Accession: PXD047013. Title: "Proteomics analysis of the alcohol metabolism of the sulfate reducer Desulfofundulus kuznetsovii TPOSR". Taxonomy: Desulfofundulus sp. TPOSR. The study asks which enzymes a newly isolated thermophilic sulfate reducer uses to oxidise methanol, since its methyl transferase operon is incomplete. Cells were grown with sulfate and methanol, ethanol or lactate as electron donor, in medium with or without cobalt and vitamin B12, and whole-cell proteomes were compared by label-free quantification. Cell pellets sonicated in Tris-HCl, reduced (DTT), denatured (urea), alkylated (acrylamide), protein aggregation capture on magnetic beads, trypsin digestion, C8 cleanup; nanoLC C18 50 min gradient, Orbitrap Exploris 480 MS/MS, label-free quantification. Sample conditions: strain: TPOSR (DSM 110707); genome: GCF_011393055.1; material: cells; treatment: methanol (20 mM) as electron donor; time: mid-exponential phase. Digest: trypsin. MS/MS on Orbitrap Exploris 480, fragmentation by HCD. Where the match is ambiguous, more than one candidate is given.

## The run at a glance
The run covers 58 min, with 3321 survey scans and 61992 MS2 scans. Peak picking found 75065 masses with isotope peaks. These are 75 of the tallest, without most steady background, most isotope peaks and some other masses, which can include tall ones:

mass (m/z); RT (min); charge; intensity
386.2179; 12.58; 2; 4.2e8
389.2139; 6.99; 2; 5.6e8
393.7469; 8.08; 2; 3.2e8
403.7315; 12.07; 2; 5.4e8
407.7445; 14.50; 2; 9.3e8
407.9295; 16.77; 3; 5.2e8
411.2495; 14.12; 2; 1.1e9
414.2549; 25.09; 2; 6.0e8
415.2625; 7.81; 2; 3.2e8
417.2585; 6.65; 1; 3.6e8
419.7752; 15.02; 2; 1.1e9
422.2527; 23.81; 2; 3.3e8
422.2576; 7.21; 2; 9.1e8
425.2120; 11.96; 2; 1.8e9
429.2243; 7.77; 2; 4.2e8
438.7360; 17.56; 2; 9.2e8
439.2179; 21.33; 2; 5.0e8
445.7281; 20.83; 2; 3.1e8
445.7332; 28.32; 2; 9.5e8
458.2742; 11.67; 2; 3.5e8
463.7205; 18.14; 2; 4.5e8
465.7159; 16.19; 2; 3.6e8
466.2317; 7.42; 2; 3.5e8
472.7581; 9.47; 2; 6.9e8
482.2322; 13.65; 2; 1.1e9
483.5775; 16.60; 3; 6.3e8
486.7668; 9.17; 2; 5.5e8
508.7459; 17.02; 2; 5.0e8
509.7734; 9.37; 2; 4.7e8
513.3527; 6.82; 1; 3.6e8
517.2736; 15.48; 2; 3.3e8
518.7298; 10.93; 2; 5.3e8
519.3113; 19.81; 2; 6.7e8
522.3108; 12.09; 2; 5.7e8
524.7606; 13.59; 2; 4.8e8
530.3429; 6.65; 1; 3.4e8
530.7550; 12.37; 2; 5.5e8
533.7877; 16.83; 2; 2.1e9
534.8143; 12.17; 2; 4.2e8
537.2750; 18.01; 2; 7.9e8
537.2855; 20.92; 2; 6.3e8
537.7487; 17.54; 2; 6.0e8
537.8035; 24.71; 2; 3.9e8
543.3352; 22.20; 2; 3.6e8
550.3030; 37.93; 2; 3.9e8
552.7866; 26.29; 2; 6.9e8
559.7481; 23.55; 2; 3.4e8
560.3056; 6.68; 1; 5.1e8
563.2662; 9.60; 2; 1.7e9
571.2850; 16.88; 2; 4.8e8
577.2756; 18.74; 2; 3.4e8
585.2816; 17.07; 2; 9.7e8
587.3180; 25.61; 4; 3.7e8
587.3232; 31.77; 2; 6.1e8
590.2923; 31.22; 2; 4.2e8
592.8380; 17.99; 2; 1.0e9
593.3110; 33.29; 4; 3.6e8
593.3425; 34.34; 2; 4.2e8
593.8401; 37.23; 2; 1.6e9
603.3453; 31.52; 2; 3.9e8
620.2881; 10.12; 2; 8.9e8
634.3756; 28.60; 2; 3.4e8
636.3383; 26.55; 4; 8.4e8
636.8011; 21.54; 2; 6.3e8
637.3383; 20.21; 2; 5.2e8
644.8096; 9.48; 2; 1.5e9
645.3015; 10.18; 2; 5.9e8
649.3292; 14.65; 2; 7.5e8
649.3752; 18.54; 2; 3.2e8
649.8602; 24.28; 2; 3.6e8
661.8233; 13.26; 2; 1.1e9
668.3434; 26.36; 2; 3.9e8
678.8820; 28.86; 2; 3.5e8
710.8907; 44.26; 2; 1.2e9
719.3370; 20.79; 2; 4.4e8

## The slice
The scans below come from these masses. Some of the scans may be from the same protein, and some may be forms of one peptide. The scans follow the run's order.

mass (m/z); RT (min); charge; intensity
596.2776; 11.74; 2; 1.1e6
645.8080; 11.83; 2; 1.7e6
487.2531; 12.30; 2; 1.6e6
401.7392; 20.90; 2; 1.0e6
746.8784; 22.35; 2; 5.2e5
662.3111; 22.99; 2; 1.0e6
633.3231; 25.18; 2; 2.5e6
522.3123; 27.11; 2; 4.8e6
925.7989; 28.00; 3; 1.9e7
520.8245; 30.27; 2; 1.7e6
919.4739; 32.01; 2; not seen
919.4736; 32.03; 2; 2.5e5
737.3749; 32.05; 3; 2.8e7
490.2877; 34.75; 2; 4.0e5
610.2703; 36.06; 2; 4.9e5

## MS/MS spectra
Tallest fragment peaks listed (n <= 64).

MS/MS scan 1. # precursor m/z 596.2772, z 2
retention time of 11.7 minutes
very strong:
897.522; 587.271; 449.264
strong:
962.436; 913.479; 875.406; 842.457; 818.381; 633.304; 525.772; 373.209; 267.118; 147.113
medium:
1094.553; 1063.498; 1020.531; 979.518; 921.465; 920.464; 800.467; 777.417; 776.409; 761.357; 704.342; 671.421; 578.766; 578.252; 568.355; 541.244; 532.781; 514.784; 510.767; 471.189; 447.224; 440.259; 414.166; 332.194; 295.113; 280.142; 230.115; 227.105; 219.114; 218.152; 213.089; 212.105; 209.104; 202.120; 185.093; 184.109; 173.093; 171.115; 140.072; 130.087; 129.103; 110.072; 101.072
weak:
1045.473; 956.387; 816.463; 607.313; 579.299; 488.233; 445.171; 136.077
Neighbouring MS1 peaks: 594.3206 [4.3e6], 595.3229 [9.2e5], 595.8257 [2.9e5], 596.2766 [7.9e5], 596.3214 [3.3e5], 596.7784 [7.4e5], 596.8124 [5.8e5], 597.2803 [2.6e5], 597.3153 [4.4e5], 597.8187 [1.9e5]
Proposed peptide: QTSGGGAWDNAK, 99%
Source protein: K(+)-insensitive pyrophosphate-energized proton pump (hppA, A0A1M6C5N9, Desulfofundulus thermosubterraneus)
Ion assignments:
147.113  y1
218.152  y2
332.194  y3
447.224  y4
633.304  y5
704.342  y6
761.357  y7
818.381  y8
875.406  y9
962.436  y10
1063.498  y11
230.115  b2
129.103  y1-H2O
130.087  y1-NH3
1045.473  y11-H2O
212.105  b2-H2O
213.089  b2-NH3
414.166  b5-NH3
471.189  b6-NH3
541.244  b7-H2O
956.387  b10-H2O
101.072  a1
202.120  a2
587.271  p-H2O++

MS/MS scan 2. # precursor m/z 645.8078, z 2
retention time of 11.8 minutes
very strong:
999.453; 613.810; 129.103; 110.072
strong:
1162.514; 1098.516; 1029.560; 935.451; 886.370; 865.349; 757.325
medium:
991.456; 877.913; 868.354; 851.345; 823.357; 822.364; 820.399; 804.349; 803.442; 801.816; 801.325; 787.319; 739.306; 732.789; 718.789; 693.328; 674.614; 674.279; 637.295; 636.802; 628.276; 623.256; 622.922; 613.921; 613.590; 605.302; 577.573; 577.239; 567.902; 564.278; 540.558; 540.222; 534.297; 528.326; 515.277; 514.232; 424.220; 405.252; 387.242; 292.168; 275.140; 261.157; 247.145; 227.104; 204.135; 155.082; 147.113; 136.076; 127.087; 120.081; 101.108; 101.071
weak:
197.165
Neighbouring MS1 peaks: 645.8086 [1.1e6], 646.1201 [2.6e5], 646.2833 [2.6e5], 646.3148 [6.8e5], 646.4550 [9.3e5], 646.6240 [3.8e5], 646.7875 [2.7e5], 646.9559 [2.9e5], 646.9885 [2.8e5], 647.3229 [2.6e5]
Proposed peptide: KYIEEGM(ox)YGGK, 99%
Source protein: K(+)-insensitive pyrophosphate-energized proton pump (hppA, A0A1M6C5N9, Desulfofundulus thermosubterraneus)
Ion assignments:
147.113  y1
204.135  y2
261.157  y3
424.220  y4
628.276  y6
757.325  y7
886.370  y8
999.453  y9
1162.514  y10
292.168  b2
405.252  b3
534.297  b4
129.103  y1-H2O
564.278  y6-CH4SO
693.328  y7-CH4SO
739.306  y7-H2O
822.364  y8-CH4SO
868.354  y8-H2O
935.451  y9-CH4SO
1098.516  y10-CH4SO
275.140  b2-NH3
387.242  b3-H2O
101.108  a1
613.810  p-CH4SO++
636.802  p-H2O++
637.295  p-NH3++
136.076  immonium Y

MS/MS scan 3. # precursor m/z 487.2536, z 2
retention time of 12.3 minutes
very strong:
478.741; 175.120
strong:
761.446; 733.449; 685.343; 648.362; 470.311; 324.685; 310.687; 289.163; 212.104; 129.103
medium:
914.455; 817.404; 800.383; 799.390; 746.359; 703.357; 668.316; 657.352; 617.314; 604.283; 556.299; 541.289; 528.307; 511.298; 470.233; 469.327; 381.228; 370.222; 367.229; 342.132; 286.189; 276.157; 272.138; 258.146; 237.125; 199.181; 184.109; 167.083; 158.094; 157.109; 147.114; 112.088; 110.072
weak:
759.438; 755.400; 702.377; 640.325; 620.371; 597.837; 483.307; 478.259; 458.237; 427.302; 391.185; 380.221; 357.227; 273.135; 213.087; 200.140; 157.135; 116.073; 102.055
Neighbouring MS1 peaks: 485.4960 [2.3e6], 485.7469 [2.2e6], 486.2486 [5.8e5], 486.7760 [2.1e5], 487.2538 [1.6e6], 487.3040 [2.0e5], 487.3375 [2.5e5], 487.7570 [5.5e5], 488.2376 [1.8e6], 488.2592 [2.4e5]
Proposed peptide: RNVWENR, 99%
Source protein: Acetoin utilization deacetylase AcuC (SAMN02745219_00449, A0A1M6BMN4, Desulfofundulus thermosubterraneus)
Ion assignments:
175.120  y1
289.163  y2
604.283  y4
703.357  y5
817.404  y6
370.222  b3
556.299  b4
685.343  b5
799.390  b6
157.109  y1-H2O
158.094  y1-NH3
272.138  y2-NH3
668.316  b5-NH3
528.307  a4
657.352  a5
478.741  p-NH3++
102.055  immonium E
112.088  immonium R-NH3

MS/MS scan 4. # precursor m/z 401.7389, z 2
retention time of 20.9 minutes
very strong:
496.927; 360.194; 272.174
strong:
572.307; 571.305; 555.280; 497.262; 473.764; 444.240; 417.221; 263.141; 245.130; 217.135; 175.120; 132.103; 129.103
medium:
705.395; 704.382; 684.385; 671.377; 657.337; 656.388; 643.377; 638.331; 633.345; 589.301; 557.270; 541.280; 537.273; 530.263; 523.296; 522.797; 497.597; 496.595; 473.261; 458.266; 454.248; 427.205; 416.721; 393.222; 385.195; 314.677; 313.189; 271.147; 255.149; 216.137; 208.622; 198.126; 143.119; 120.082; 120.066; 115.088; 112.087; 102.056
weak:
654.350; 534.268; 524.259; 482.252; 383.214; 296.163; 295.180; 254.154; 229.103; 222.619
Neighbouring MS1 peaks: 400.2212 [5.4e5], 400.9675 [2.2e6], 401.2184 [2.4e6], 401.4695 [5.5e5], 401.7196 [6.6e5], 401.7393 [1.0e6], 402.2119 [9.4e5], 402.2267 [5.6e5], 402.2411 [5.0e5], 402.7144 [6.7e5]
Proposed peptide: not identified

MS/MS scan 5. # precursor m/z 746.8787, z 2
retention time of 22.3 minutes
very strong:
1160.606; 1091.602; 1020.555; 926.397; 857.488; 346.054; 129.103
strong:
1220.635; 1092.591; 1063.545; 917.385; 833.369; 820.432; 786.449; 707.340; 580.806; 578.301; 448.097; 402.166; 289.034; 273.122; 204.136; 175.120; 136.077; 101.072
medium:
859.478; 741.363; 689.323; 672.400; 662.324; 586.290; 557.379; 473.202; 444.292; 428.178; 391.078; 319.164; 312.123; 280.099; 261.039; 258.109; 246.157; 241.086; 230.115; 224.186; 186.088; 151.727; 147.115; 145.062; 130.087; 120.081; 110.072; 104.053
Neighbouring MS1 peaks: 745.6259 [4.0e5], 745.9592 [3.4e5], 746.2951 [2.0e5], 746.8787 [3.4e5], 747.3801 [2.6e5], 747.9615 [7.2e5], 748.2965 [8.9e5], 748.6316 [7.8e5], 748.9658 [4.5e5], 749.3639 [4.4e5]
Proposed peptide: SGQEAYANDIVVAR, 99%
Source protein: 3-isopropylmalate dehydratase large subunit (leuC, A0A1M6ISZ5, Desulfofundulus thermosubterraneus)
Ion assignments:
175.120  y1
246.157  y2
444.292  y4
557.379  y5
672.400  y6
786.449  y7
857.488  y8
1020.555  y9
1091.602  y10
1220.635  y11
145.062  b2
273.122  b3
402.166  b4
473.202  b5
101.072  immonium Q
136.077  immonium Y

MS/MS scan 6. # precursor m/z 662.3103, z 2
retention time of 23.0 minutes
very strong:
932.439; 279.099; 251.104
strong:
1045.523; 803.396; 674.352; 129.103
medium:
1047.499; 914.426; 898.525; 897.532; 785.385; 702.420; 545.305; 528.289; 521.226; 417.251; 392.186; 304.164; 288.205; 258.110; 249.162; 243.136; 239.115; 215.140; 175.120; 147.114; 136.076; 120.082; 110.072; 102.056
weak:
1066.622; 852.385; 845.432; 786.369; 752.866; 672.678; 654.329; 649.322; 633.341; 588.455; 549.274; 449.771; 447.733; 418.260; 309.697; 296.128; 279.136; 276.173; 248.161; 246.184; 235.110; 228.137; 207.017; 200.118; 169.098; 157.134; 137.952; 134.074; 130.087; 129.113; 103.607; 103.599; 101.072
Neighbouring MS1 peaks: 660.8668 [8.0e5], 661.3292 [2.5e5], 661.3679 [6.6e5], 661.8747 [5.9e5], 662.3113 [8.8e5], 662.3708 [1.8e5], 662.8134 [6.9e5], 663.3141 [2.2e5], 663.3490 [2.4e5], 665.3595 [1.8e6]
Proposed peptide: DYIEEEQLER, 99%
Source protein: Acetoin utilization deacetylase AcuC (SAMN02745219_00449, A0A1M6BMN4, Desulfofundulus thermosubterraneus)
Ion assignments:
175.120  y1
304.164  y2
417.251  y3
545.305  y4
674.352  y5
803.396  y6
932.439  y7
1045.523  y8
279.099  b2
392.186  b3
521.226  b4
785.385  y6-H2O
786.369  y6-NH3
914.426  y7-H2O
251.104  a2
215.140  internal-IE-CO
243.136  internal-IE
258.110  internal-EQ
101.072  immonium Q
102.056  immonium E
129.113  immonium R
136.076  immonium Y

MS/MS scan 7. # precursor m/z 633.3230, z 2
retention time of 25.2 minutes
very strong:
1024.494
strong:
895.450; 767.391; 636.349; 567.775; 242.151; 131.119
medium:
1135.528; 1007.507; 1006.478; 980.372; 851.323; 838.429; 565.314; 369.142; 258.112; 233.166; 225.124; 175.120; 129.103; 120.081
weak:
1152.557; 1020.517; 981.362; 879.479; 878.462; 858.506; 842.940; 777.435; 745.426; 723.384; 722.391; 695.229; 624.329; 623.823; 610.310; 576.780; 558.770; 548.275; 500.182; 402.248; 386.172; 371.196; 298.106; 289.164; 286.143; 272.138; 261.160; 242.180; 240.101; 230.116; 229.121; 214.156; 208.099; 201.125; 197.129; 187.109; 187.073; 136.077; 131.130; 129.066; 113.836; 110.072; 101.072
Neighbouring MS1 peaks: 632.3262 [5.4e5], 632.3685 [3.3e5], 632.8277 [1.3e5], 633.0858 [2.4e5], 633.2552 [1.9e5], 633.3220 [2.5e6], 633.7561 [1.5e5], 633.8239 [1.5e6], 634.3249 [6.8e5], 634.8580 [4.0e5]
Proposed peptide: IQEGAMAYLNR, 99%
Source protein: K(+)-insensitive pyrophosphate-energized proton pump (hppA, A0A1M6C5N9, Desulfofundulus thermosubterraneus)
Ion assignments:
175.120  y1
289.164  y2
402.248  y3
565.314  y4
636.349  y5
767.391  y6
838.429  y7
895.450  y8
1024.494  y9
1152.557  y10
576.780  y10++
242.151  b2
371.196  b3
272.138  y2-NH3
1006.478  y9-H2O
1135.528  y10-NH3
567.775  y10-H2O++
225.124  b2-NH3
214.156  a2
129.066  internal-GA
187.073  internal-EG
230.116  internal-QE-CO
240.101  internal-QE-H2O
258.112  internal-QE
386.172  internal-QEGA
101.072  immonium Q
136.077  immonium Y

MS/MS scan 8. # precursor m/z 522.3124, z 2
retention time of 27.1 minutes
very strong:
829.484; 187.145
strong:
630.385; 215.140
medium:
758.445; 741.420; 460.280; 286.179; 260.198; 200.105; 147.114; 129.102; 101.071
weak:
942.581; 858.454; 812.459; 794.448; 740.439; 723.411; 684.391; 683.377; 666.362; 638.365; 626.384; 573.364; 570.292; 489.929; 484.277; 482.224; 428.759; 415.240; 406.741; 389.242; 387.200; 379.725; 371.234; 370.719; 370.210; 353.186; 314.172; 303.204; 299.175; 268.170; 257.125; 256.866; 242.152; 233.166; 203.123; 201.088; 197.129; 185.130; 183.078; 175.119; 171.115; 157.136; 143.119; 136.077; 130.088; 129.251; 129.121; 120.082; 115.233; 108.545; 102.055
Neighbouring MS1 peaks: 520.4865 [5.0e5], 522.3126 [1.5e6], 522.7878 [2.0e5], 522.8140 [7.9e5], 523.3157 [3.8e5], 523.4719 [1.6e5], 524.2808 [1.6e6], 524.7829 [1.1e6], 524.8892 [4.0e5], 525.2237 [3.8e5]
Proposed peptide: TLAQGLAELK, 99%
Source protein: NADH dehydrogenase (SAMN02745219_00192, A0A1M6ALH5, Desulfofundulus thermosubterraneus)
Ion assignments:
147.114  y1
260.198  y2
389.242  y3
460.280  y4
573.364  y5
630.385  y6
758.445  y7
379.725  y7++
829.484  y8
415.240  y8++
215.140  b2
286.179  b3
129.102  y1-H2O
130.088  y1-NH3
371.234  y3-H2O
740.439  y7-H2O
741.420  y7-NH3
370.719  y7-H2O++
812.459  y8-NH3
197.129  b2-H2O
268.170  b3-H2O
187.145  a2
143.119  internal-GL-CO
157.136  internal-LA-CO
171.115  internal-GL
183.078  internal-AE-H2O
185.130  internal-LA
200.105  internal-AQ
201.088  internal-AE
242.152  internal-GLA
257.125  internal-AQG
299.175  internal-QGL
314.172  internal-LAE
370.210  internal-LAQG
101.071  immonium Q
102.055  immonium E

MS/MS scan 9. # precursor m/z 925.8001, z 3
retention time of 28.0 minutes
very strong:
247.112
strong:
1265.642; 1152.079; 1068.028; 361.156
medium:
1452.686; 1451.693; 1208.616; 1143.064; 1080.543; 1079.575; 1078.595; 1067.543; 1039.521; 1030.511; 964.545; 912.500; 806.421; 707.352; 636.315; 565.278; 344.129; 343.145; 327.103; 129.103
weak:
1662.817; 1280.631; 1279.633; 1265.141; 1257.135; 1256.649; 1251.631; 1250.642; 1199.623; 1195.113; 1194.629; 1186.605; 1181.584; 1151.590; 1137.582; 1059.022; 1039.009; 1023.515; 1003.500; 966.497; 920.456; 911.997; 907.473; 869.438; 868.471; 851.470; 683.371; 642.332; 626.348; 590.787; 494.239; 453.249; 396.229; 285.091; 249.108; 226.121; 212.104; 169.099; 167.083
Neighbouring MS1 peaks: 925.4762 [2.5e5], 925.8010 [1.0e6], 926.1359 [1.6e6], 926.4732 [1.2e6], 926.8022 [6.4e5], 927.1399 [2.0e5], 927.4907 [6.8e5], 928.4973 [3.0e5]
Proposed peptide: GTPTHAAAVTGDTVGDPLKDTAGPAINPM, 99%
Source protein: K(+)-insensitive pyrophosphate-energized proton pump (hppA, A0A1M6C5N9, Desulfofundulus thermosubterraneus)
Ion assignments:
247.112  y2
361.156  y3
642.332  y6
494.239  b5
565.278  b6
636.315  b7
707.352  b8
806.421  b9
907.473  b10
590.787  b13++
1279.633  b14
1451.693  b16
1003.500  b21++
1039.009  b22++
1067.543  b23++
1265.141  b27++
343.145  y3-H2O
344.129  y3-NH3
1251.631  y26-H2O++
1030.511  b22-NH3++
1059.022  b23-NH3++
1143.064  b25-NH3++
169.099  internal-PA
212.104  internal-NP
226.121  internal-AGP
396.229  internal-PAIN
1280.631  b14 isotope
1452.686  b16 isotope

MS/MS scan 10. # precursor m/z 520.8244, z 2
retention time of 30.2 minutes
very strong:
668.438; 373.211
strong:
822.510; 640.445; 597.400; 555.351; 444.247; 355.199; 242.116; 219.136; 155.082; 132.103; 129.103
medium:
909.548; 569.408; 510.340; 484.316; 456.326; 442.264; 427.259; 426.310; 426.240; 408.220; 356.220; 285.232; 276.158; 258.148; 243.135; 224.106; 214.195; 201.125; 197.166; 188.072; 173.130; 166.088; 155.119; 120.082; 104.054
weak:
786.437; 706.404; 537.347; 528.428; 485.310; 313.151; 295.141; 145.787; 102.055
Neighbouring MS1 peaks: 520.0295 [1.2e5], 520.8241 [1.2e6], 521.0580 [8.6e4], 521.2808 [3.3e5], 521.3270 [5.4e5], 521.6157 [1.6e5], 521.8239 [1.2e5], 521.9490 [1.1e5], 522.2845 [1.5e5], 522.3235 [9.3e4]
Proposed peptide: KIEIIAPGSL, 99%
Source protein: Uncharacterized protein (SAMN02745219_02005, A0A1M6HG52, Desulfofundulus thermosubterraneus)
Ion assignments:
132.103  y1
219.136  y2
276.158  y3
373.211  y4
444.247  y5
484.316  b4
597.400  b5
668.438  b6
822.510  b8
909.548  b9
201.125  y2-H2O
258.148  y3-H2O
355.199  y4-H2O
426.240  y5-H2O
214.195  a2
569.408  a5
640.445  a6
155.082  internal-PG
224.106  internal-PGS-H2O
242.116  internal-PGS
243.135  internal-IE
313.151  internal-APGS
356.220  internal-IEI
427.259  internal-EIIA
102.055  immonium E

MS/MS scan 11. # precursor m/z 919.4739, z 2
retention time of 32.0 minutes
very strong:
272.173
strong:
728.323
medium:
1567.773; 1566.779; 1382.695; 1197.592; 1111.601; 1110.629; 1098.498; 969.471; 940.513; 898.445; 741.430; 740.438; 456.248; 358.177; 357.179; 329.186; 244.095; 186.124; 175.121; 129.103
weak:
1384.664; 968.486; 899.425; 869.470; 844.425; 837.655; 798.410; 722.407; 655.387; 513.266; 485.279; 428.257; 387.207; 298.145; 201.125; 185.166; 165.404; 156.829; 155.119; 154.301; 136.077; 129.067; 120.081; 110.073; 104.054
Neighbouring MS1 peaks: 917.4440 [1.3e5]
Proposed peptide: GADLVGKVEAGIPEDDPR, 99%
Source protein: K(+)-insensitive pyrophosphate-energized proton pump (hppA, A0A1M6C5N9, Desulfofundulus thermosubterraneus)
Ion assignments:
175.121  y1
272.173  y2
387.207  y3
728.323  y6
898.445  y8
969.471  y9
1098.498  y10
1197.592  y11
1382.695  y13
129.067  b2
244.095  b3
357.179  b4
456.248  b5
513.266  b6
740.438  b8
869.470  b9
940.513  b10
1110.629  b12
1566.779  b16
329.186  a4
186.124  internal-GK
1567.773  b16 isotope

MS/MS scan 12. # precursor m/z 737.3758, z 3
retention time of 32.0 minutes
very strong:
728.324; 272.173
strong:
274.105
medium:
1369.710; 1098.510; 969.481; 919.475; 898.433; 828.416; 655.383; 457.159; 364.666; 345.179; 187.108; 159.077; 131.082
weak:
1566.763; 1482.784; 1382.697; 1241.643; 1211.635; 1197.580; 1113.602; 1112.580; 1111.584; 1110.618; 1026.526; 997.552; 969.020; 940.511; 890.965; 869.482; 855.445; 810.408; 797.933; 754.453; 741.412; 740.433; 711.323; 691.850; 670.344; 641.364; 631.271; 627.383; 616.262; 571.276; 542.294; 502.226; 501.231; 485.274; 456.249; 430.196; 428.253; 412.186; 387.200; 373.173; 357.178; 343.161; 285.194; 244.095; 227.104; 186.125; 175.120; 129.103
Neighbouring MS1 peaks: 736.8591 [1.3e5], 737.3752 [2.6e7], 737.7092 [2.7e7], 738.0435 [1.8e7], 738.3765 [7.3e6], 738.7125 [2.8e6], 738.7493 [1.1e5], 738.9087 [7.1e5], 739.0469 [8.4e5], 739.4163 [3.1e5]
Relative to scan 11, this peptide measures about 372.17 Da heavier. The peaks in common include that scan's y1, y2, y3, y6, y8, y10, y11 and y13. Moved by the same mass: scan 11's b2 to 501.231 (b6 here), b3 to 616.262 (b7 here), b5 to 828.416 (b9 here), b9 to 1241.643 (b13 here), b12 to 1482.784 (b16 here).
Proposed peptide: SADVGADLVGKVEAGIPEDDPR, 99%
Source protein: K(+)-insensitive pyrophosphate-energized proton pump (hppA, A0A1M6C5N9, Desulfofundulus thermosubterraneus)
Ion assignments:
175.120  y1
272.173  y2
387.200  y3
502.226  y4
631.271  y5
728.324  y6
364.666  y6++
898.433  y8
1098.510  y10
1197.580  y11
1382.697  y13
691.850  y13++
797.933  y15++
855.445  y16++
890.965  y17++
919.475  y18++
1026.526  y20++
159.077  b2
274.105  b3
373.173  b4
430.196  b5
501.231  b6
616.262  b7
828.416  b9
1241.643  b13
1369.710  b15
1482.784  b16
412.186  b5-H2O
810.408  b9-H2O
131.082  a2
345.179  a4
186.125  internal-GK
227.104  internal-PE
244.095  internal-GAD
285.194  internal-VGK
343.161  internal-ADVG
357.178  internal-GADL
428.253  internal-KVEA
457.159  internal-PEDD

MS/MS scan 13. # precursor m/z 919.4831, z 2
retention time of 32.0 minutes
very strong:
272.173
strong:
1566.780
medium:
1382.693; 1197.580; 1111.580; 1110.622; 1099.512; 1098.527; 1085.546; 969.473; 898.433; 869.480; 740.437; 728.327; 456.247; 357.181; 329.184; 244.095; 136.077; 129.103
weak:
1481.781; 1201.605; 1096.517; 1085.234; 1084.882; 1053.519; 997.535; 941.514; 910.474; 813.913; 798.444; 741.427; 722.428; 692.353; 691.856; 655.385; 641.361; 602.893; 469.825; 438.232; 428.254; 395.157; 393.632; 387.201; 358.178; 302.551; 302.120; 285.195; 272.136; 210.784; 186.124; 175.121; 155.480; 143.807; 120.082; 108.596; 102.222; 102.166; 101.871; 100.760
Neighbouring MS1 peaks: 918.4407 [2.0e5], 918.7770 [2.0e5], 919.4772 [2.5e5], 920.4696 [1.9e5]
Same precursor as scan 11 and at about the same time. The peaks in common include that scan's y1, y2, y3, y6, y8, y9, y11 and y13.
Proposed peptide: GADLVGKVEAGIPEDDPR, 90%
Source protein: K(+)-insensitive pyrophosphate-energized proton pump (hppA, A0A1M6C5N9, Desulfofundulus thermosubterraneus)
Ion assignments:
175.121  y1
272.173  y2
387.201  y3
728.327  y6
898.433  y8
969.473  y9
1098.527  y10
1197.580  y11
1382.693  y13
691.856  y13++
1481.781  y14
244.095  b3
357.181  b4
456.247  b5
641.361  b7
740.437  b8
869.480  b9
997.535  b11
1110.622  b12
1566.780  b16
438.232  b5-H2O
722.428  b8-H2O
329.184  a4
428.254  a5
910.474  p-H2O++
186.124  internal-GK
285.195  internal-VGK
692.353  y13++ isotope

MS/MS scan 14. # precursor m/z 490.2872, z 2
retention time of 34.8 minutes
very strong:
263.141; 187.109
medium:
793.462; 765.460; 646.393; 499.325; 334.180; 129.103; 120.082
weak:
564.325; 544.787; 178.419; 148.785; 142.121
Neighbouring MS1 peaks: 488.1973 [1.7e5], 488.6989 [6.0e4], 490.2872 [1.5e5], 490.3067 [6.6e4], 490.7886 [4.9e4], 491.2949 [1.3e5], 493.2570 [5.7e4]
Proposed peptide: KTGLVFFPA, 85%
Source protein: Acetoin utilization deacetylase AcuC (SAMN02745219_00449, A0A1M6BMN4, Desulfofundulus thermosubterraneus)
Ion assignments:
187.109  y2
334.180  y3
499.325  b5
646.393  b6
793.462  b7
120.082  immonium F

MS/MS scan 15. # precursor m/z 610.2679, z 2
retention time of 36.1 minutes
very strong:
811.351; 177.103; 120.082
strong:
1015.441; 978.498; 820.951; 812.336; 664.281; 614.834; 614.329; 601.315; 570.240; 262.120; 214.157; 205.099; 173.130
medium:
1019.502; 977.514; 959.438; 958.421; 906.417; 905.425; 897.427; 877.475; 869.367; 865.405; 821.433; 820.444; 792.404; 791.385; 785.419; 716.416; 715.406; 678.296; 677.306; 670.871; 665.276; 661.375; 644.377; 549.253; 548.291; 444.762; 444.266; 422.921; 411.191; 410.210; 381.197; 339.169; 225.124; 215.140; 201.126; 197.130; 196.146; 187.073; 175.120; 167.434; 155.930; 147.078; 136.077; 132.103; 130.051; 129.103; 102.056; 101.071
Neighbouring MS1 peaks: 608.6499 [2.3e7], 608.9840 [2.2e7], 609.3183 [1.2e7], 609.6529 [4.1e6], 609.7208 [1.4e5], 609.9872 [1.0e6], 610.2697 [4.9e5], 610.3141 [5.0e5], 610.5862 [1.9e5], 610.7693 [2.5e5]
Proposed peptide: GFGFFDRMDQ, 99%
Source protein: NADH dehydrogenase (SAMN02745219_00192, A0A1M6ALH5, Desulfofundulus thermosubterraneus)
Ion assignments:
147.078  y1
549.253  y4
664.281  y5
811.351  y6
1015.441  y8
205.099  b2
262.120  b3
958.421  b8
130.051  y1-NH3
177.103  a2
101.071  immonium Q
120.082  immonium F

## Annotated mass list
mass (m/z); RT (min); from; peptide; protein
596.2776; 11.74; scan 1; QTSGGGAWDNAK; hppA
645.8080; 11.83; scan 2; KYIEEGM(ox)YGGK; hppA
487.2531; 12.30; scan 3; RNVWENR; Acetoin utilization deacetylase AcuC (A0A1M6BMN4)
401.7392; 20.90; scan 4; unknown; -
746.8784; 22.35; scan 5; SGQEAYANDIVVAR; leuC
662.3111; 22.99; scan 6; DYIEEEQLER; Acetoin utilization deacetylase AcuC (A0A1M6BMN4)
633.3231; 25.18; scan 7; IQEGAMAYLNR; hppA
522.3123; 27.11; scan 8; TLAQGLAELK; NADH dehydrogenase (A0A1M6ALH5)
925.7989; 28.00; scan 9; GTPTHAAAVTGDTVGDPLKDTAGPAINPM; hppA
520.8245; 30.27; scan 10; KIEIIAPGSL; Uncharacterized protein (A0A1M6HG52)
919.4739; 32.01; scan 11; GADLVGKVEAGIPEDDPR; hppA
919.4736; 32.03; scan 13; GADLVGKVEAGIPEDDPR; hppA
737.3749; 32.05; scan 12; SADVGADLVGKVEAGIPEDDPR; hppA
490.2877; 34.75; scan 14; KTGLVFFPA; Acetoin utilization deacetylase AcuC (A0A1M6BMN4)
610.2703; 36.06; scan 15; GFGFFDRMDQ; NADH dehydrogenase (A0A1M6ALH5)

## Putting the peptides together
- Scans 1, 2, 7, 9, 11, 12 and 13: 6 peptides of K(+)-insensitive pyrophosphate-energized proton pump (hppA, A0A1M6C5N9, Desulfofundulus thermosubterraneus). These scans cover residues 45-55, 179-200 and 600-651 of its 671 residues.
- Scans 3, 6 and 14: 3 peptides of Acetoin utilization deacetylase AcuC (SAMN02745219_00449, A0A1M6BMN4, Desulfofundulus thermosubterraneus). These scans cover residues 5-13, 325-331 and 357-366 of its 456 residues.
- Scans 8 and 15: 2 peptides of NADH dehydrogenase (SAMN02745219_00192, A0A1M6ALH5, Desulfofundulus thermosubterraneus). These scans cover residues 151-160 and 285-294 of its 294 residues.